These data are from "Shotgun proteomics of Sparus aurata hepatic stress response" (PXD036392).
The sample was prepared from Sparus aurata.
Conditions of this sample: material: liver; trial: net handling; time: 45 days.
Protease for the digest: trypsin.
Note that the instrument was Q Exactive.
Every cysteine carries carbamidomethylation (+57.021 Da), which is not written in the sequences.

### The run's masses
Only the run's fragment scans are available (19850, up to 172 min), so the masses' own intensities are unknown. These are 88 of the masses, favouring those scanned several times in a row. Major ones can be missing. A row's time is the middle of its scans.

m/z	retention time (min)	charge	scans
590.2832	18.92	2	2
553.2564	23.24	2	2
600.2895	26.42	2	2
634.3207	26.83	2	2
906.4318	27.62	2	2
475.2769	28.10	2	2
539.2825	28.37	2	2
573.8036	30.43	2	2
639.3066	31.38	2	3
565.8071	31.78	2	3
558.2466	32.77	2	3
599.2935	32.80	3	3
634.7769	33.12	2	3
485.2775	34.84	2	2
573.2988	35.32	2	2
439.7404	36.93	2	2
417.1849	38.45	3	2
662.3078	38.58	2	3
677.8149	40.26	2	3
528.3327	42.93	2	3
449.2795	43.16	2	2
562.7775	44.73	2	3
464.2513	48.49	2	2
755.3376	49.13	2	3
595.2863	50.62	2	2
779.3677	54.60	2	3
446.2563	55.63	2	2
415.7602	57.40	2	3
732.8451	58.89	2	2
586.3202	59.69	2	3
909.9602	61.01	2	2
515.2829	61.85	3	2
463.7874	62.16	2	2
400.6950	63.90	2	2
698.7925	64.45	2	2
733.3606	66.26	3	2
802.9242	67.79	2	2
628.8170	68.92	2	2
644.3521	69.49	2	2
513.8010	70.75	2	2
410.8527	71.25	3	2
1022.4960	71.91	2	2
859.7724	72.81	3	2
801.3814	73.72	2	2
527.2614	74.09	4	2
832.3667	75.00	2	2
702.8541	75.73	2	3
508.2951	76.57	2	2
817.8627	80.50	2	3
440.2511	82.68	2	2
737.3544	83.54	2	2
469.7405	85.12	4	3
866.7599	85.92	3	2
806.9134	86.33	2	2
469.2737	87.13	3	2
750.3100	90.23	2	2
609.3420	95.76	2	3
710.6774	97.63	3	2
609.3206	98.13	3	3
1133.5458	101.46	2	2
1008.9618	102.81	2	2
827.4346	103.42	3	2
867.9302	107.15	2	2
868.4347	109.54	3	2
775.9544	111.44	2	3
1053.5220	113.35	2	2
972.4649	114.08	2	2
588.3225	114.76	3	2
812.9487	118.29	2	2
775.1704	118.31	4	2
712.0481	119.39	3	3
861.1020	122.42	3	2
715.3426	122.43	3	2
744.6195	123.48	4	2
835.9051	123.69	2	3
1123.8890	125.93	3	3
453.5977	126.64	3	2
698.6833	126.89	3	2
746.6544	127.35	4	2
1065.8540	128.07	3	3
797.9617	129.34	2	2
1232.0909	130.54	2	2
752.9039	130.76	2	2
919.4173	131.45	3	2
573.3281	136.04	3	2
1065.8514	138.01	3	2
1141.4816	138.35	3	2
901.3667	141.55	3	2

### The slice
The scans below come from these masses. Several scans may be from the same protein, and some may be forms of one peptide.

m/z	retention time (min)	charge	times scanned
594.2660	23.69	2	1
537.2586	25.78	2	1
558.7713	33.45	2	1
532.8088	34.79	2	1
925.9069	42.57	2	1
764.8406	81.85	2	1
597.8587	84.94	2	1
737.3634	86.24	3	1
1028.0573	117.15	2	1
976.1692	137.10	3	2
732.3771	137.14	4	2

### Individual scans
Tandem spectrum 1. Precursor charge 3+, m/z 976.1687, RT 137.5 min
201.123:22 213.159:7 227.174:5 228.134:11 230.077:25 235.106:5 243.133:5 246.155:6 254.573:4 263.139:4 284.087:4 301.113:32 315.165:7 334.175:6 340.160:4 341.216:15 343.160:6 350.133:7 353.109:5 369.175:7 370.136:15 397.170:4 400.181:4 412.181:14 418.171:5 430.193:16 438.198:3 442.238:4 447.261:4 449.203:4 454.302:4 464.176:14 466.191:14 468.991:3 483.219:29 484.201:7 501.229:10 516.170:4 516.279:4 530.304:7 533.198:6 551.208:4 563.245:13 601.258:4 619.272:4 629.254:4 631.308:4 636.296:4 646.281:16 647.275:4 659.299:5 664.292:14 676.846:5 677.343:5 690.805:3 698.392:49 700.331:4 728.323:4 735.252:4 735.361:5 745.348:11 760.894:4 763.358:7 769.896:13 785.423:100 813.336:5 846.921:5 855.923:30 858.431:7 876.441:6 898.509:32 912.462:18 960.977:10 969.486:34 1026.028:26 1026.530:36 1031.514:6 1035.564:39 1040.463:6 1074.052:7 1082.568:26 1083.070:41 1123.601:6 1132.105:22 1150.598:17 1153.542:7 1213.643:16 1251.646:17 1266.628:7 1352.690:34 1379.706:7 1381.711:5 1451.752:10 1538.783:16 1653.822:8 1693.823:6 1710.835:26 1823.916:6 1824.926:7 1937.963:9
Labelled peaks:
* 246.155 = y2
* 530.304 = y5
* 698.392 = y7
* 785.423 = y8
* 898.509 = y9
* 1035.564 = y10
* 1150.598 = y11
* 1251.646 = y12
* 1352.690 = y13
* 676.846 = y13^2
* 1451.752 = y14
* 1538.783 = y15
* 769.896 = y15^2
* 1653.822 = y16
* 1710.835 = y17
* 855.923 = y17^2
* 1823.916 = y18
* 912.462 = y18^2
* 1937.963 = y19
* 969.486 = y19^2
* 1026.028 = y20^2
* 1082.568 = y21^2
* 1132.105 = y22^2
* 1213.643 = y23^2
* 201.123 = b2
* 315.165 = b3
* 430.193 = b4
* 501.229 = b5
* 664.292 = b6
* 763.358 = b7
* 876.441 = b8
* 760.894 = y15-H2O^2
* 1693.823 = y17-NH3
* 846.921 = y17-H2O^2
* 960.977 = y19-NH3^2
* 1074.052 = y21-NH3^2
* 1123.601 = y22-NH3^2
* 412.181 = b4-H2O
* 483.219 = b5-H2O
* 484.201 = b5-NH3
* 646.281 = b6-H2O
* 745.348 = b7-H2O
* 858.431 = b8-H2O
* 636.296 = a6
* 735.361 = a7
* 213.159 = VL internal
* 227.174 = LL internal
* 228.134 = IN internal
* 230.077 = ND internal
* 235.106 = AY internal
* 263.139 = YV internal
* 301.113 = NDA internal
* 334.175 = AYV internal
* 340.160 = PAGN internal
* 341.216 = LLN internal
* 343.160 = IND internal
* 350.133 = DAY internal
* 400.181 = NLGD internal
* 447.261 = AYVL internal
* 449.203 = DAYV internal
* 454.302 = LLNL internal
* 464.176 = NDAY internal
* 677.343 = y13^2 isotope
* 1026.530 = y20^2 isotope
* 1083.070 = y21^2 isotope
* 1824.926 = y18 isotope
Call: SINDAYVLLNLGDSVTTDHISPAGNIAR [99%]

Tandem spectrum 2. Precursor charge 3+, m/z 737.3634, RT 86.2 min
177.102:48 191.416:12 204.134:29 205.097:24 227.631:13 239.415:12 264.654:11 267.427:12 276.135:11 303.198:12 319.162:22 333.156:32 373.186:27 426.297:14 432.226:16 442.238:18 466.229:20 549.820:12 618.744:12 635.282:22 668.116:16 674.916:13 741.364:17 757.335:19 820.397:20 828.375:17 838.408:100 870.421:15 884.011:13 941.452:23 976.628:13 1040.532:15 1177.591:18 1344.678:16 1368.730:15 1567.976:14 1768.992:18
Labelled peaks:
* 204.134 = y2
* 319.162 = y3
* 466.229 = y4
* 741.364 = y6
* 838.408 = y7
* 1344.678 = y12
* 205.097 = b2
* 333.156 = b3
* 432.226 = b4
* 177.102 = a2
* 276.135 = FQ internal
* 373.186 = PFQ internal
* 635.282 = PFQFN[Deamidated] internal
Call: GFQVAPEHHNAAIPFQFN[Deamidated]GK [90%]

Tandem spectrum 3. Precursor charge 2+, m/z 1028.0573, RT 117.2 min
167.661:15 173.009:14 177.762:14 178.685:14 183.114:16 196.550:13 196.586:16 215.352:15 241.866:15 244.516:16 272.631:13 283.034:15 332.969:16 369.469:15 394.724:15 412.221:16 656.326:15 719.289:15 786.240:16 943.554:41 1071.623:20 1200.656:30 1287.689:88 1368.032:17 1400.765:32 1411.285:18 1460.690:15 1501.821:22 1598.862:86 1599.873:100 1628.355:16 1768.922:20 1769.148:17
Labelled peaks:
* 943.554 = y8
* 1071.623 = y9
* 1200.656 = y10
* 1287.689 = y11
* 1400.765 = y12
* 1501.821 = y13
* 1598.862 = y14
* 183.114 = b2-H2O
* 656.326 = PTLSEQ internal
* 1599.873 = y14 isotope
Call: LSAANPTLSEQSVNILLER [90%]

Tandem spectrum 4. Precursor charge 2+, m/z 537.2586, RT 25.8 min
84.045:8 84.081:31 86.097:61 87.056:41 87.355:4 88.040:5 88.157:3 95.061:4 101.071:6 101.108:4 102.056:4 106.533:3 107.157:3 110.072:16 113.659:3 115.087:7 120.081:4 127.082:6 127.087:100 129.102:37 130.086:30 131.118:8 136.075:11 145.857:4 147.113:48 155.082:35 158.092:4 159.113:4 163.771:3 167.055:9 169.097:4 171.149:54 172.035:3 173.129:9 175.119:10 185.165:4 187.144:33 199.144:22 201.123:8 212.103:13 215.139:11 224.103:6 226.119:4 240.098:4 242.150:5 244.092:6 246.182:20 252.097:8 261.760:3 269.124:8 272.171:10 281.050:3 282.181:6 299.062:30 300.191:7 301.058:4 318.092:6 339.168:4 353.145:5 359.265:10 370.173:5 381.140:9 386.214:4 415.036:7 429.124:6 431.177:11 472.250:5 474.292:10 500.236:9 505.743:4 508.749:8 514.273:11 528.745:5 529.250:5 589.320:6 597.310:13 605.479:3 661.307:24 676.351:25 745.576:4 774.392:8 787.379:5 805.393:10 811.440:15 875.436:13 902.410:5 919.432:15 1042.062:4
Labelled peaks:
* 147.113 = y1
* 246.182 = y2
* 359.265 = y3
* 474.292 = y4
* 589.320 = y5
* 676.351 = y6
* 805.393 = y7
* 919.432 = y8
* 508.749 = y9^2
* 155.082 = b2
* 269.124 = b3
* 129.102 = y1-H2O
* 130.086 = y1-NH3
* 787.379 = y7-H2O
* 902.410 = y8-NH3
* 500.236 = y9-NH3^2
* 252.097 = b3-NH3
* 381.140 = b4-NH3
* 127.087 = a2
* 528.745 = precursor-NH3^2
* 318.092 = SDD internal
* 431.177 = SDDL internal
* 84.045 = imm E-H2O
* 84.081 = imm K-NH3
* 86.097 = imm L/I
* 87.056 = imm N
* 88.040 = imm D
* 101.108 = imm K
* 102.056 = imm E
* 529.250 = precursor-NH3^2 isotope
Call: GPNESDDLVK [99%]
Further peaks fit a co-eluting peptide: VVTIM[Oxidation]QNPR, charge 2, m/z 537.29; its peaks: y1 175.119, b2 199.144, y2 272.171, b3 300.191, y3 386.214, y4 514.273, y5 661.307, y6 774.392, y7 875.436

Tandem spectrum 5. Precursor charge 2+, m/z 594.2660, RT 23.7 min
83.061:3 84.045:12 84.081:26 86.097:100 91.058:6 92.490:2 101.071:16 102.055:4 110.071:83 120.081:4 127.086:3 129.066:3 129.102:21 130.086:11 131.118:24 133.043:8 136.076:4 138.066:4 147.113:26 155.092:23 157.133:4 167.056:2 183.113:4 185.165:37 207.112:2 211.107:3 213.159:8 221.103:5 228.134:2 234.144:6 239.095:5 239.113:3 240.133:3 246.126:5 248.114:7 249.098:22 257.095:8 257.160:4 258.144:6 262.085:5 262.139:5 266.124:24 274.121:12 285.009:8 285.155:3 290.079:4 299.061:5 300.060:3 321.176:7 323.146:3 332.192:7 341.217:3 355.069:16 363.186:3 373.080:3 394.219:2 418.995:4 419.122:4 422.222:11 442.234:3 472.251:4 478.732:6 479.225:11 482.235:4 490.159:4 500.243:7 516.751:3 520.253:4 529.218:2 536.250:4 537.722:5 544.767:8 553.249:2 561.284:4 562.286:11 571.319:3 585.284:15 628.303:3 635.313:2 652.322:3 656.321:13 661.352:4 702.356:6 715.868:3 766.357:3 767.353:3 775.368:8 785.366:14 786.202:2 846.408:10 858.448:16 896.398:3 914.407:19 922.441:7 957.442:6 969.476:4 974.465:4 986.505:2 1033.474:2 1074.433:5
Labelled peaks:
* 147.113 = y1
* 234.144 = y2
* 321.176 = y3
* 422.222 = y4
* 585.284 = y5
* 656.321 = y6
* 785.366 = y7
* 914.407 = y8
* 1074.433 = y9
* 537.722 = y9^2
* 274.121 = b2
* 129.102 = y1-H2O
* 130.086 = y1-NH3
* 767.353 = y7-H2O
* 896.398 = y8-H2O
* 246.126 = a2
* 419.122 = CEE internal
* 490.159 = CEEA internal
* 84.045 = imm E-H2O
* 84.081 = imm K-NH3
* 86.097 = imm L/I
* 102.055 = imm E
* 133.043 = imm C(cam)
* 136.076 = imm Y
Call: ICEEAYTSSK [99%]

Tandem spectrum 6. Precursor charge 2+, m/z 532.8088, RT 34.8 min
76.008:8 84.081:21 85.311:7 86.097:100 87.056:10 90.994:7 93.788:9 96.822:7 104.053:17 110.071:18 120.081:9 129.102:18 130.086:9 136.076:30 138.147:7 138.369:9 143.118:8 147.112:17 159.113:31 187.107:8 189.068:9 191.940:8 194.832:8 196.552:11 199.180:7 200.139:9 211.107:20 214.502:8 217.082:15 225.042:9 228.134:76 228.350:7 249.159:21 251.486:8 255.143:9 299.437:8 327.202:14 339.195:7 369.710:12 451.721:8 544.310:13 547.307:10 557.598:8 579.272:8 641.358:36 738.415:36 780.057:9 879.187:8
Labelled peaks:
* 147.112 = y1
* 544.310 = y5
* 641.358 = y6
* 738.415 = y7
* 369.710 = y7^2
* 228.134 = b2
* 327.202 = b3
* 129.102 = y1-H2O
* 130.086 = y1-NH3
* 211.107 = b2-NH3
* 200.139 = a2
* 159.113 = SV-CO internal
* 187.107 = SV internal
* 84.081 = imm K-NH3
* 86.097 = imm L/I
* 87.056 = imm N
Call: INVPPPSVNK [99%]

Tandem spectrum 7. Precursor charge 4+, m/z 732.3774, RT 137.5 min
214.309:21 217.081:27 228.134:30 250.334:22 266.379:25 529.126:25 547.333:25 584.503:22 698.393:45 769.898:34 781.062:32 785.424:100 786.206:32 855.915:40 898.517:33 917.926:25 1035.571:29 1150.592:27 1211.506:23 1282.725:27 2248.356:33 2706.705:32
The same neutral mass as scan 1, in a different charge state and at about the same time. The peaks in common include that scan's y7, y8, y9, y10, y11, y15^2 and y17^2.
Labelled peaks:
* 698.393 = y7
* 785.424 = y8
* 898.517 = y9
* 1035.571 = y10
* 1150.592 = y11
* 769.898 = y15^2
* 855.915 = y17^2
* 217.081 = TD internal
* 228.134 = IN internal
Call: SINDAYVLLNLGDSVTTDHISPAGNIAR [90%]

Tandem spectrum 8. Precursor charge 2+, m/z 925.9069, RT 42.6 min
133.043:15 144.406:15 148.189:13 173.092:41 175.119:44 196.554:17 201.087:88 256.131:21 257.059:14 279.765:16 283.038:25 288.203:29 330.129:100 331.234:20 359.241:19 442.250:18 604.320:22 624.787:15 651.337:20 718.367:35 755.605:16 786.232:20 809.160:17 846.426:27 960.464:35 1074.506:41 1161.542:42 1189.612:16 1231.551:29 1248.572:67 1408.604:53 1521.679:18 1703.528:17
Labelled peaks:
* 175.119 = y1
* 288.203 = y2
* 359.241 = y3
* 604.320 = y5
* 718.367 = y6
* 846.426 = y7
* 960.464 = y8
* 1074.506 = y9
* 1161.542 = y10
* 1248.572 = y11
* 624.787 = y11^2
* 1408.604 = y12
* 1521.679 = y13
* 201.087 = b2
* 330.129 = b3
* 1231.551 = y11-NH3
* 173.092 = a2
* 133.043 = imm C(cam)
Call: AEELCSSNNQNNMALR [99%]

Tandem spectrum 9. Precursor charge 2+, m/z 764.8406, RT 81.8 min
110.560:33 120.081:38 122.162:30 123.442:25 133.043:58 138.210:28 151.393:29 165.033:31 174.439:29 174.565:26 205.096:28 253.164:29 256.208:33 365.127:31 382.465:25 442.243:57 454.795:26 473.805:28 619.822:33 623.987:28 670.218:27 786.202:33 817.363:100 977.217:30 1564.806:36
Labelled peaks:
* 817.363 = y7
* 205.096 = b2
* 365.127 = b3
* 120.081 = imm F
* 133.043 = imm C(cam)
Call: GFCVTFPDSDQQK [90%]

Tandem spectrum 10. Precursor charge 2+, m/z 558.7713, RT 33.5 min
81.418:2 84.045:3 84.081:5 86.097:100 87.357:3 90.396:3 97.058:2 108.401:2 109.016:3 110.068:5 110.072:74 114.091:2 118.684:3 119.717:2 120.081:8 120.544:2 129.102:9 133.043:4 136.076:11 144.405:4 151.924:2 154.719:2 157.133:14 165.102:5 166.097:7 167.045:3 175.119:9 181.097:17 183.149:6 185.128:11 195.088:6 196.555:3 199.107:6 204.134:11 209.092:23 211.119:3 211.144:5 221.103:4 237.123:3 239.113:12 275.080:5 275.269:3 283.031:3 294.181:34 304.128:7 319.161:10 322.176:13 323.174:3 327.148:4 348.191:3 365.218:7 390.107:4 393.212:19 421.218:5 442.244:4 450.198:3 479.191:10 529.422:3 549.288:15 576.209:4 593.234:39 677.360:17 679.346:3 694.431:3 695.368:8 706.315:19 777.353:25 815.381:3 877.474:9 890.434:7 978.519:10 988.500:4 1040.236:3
Labelled peaks:
* 204.134 = y2
* 319.161 = y3
* 479.191 = y4
* 593.234 = y5
* 706.315 = y6
* 777.353 = y7
* 890.434 = y8
* 129.102 = y1-H2O
* 576.209 = y5-NH3
* 209.092 = b2-H2O
* 322.176 = b3-H2O
* 393.212 = b4-H2O
* 199.107 = a2
* 157.133 = IA-CO internal
* 183.149 = PI-CO internal
* 185.128 = IA internal
* 211.144 = PI internal
* 275.080 = NC internal
* 390.107 = NCD internal
* 84.045 = imm E-H2O
* 84.081 = imm K-NH3
* 86.097 = imm L/I
* 133.043 = imm C(cam)
Call: EPIAINCDGK [99%]

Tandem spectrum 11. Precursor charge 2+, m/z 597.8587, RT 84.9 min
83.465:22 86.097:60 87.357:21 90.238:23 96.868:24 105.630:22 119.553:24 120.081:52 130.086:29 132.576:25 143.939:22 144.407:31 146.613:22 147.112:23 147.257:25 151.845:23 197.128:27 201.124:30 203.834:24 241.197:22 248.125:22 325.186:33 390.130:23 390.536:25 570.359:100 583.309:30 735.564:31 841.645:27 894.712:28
Labelled peaks:
* 147.112 = y1
* 570.359 = y5
* 197.128 = b2
* 130.086 = y1-NH3
* 325.186 = PVQ internal
* 86.097 = imm L/I
Call: VPSDLLPVQVK [90%]

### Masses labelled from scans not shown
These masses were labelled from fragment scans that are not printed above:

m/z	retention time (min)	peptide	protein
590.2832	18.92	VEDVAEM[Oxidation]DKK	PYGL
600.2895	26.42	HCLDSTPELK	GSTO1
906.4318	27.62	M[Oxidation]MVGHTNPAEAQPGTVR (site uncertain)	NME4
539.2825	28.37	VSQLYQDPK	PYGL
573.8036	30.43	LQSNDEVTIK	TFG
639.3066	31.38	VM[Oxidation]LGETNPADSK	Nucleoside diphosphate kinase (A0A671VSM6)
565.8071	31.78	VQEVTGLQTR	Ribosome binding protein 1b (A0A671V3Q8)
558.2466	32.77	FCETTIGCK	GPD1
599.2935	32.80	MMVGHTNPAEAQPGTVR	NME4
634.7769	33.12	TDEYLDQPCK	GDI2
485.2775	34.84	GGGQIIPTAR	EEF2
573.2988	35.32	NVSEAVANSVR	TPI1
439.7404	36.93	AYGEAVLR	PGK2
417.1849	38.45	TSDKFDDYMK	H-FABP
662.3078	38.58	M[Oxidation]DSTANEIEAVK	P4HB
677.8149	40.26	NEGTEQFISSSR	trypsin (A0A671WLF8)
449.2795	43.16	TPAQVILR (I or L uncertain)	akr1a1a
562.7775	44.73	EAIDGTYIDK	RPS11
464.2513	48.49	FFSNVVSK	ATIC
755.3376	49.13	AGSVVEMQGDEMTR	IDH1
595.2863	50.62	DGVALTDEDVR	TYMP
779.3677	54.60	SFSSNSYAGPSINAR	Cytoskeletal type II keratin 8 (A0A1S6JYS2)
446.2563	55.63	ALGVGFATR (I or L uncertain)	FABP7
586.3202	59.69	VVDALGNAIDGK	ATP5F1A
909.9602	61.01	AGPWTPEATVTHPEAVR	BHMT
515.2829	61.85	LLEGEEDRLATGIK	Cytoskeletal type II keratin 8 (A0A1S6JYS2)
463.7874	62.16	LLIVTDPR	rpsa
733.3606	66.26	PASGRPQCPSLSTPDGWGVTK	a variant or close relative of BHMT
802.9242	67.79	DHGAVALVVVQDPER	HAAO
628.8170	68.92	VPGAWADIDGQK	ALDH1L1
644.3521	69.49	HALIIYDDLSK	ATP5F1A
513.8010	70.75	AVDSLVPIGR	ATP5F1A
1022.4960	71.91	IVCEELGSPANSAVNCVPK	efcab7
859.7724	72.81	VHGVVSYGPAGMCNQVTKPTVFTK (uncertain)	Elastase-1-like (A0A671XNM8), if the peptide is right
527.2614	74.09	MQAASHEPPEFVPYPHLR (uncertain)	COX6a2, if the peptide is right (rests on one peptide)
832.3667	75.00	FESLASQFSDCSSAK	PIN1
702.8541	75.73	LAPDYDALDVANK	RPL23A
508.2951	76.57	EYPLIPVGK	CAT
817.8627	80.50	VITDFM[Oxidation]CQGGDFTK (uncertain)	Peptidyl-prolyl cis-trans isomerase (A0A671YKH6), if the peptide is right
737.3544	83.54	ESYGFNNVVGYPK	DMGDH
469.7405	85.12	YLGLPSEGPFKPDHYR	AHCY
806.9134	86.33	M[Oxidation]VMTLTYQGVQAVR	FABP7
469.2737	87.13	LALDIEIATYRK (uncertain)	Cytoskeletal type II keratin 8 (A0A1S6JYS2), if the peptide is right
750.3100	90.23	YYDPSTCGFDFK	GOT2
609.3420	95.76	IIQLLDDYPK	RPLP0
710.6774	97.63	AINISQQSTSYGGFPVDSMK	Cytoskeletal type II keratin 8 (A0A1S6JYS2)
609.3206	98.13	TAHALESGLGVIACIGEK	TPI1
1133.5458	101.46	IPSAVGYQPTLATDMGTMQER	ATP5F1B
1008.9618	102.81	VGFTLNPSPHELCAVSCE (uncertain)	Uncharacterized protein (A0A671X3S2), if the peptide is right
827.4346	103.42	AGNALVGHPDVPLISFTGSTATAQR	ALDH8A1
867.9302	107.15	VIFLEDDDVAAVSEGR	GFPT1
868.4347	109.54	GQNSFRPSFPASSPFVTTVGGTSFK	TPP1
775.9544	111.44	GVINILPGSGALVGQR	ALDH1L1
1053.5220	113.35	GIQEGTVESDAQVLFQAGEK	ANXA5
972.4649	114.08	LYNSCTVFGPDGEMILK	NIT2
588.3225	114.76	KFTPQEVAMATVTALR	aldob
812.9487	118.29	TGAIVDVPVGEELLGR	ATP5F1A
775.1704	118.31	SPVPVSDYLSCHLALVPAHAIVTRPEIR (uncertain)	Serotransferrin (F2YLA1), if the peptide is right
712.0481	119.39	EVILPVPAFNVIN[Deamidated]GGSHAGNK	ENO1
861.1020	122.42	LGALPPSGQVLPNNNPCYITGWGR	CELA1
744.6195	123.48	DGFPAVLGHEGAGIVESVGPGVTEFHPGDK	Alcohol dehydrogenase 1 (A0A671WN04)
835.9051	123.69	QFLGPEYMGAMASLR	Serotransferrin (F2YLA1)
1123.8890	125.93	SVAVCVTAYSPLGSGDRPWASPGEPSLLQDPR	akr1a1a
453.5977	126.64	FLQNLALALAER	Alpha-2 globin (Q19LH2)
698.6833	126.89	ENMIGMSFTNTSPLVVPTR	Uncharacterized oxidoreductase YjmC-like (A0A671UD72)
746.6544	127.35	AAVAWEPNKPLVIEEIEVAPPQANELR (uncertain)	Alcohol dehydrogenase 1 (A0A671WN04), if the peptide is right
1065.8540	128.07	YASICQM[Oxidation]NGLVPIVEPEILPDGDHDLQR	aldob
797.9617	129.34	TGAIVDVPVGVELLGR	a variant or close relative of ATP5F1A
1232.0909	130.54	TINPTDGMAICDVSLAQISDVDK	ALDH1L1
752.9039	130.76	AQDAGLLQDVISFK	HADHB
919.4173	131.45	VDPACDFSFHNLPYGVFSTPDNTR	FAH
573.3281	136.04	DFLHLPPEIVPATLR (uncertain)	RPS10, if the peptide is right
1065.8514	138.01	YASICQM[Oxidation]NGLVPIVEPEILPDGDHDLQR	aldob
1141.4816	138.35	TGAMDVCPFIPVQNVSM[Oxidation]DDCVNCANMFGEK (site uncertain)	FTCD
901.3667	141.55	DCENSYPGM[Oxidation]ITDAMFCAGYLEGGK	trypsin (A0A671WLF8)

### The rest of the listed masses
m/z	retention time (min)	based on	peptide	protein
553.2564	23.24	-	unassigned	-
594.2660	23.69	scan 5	ICEEAYTSSK	OGDHL
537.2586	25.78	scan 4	GPNESDDLVK	G6PD
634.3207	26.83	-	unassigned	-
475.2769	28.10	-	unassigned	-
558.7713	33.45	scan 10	EPIAINCDGK	ACO1
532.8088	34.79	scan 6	INVPPPSVNK	HDLBP
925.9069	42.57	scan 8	AEELCSSNNQNNMALR	PLXNB2
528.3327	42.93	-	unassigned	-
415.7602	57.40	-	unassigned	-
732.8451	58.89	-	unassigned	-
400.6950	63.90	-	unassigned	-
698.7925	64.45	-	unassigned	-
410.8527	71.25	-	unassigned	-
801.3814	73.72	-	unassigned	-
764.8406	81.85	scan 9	GFCVTFPDSDQQK	Serine hydrolase like (A0A671YHP6)
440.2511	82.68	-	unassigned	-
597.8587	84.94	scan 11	VPSDLLPVQVK	PLXNB2
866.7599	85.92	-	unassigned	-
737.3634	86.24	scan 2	GFQVAPEHHNAAIPFQFN[Deamidated]GK	ACO1
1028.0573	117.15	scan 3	LSAANPTLSEQSVNILLER	Serine hydrolase like (A0A671YHP6)
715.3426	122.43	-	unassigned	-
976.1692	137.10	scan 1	SINDAYVLLNLGDSVTTDHISPAGNIAR	ACO1
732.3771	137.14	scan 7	SINDAYVLLNLGDSVTTDHISPAGNIAR	ACO1

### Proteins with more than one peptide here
- Scans 1, 2, 7 and 10: 3 peptides of Cytoplasmic aconitate hydratase (ACO1, A0A671UBD4). These scans cover residues 414-433, 586-595 and 674-701 of its 903 residues.
- Scans 3 and 9: 2 peptides of Serine hydrolase like (A0A671YHP6). These scans cover residues 191-209 and 247-259 of its 348 residues.
- Scans 8 and 11: 2 peptides of Plexin b2a, tandem duplicate 1 (PLXNB2, A0A671Y1Q8). These scans cover residues 366-381 and 996-1006 of its 1867 residues.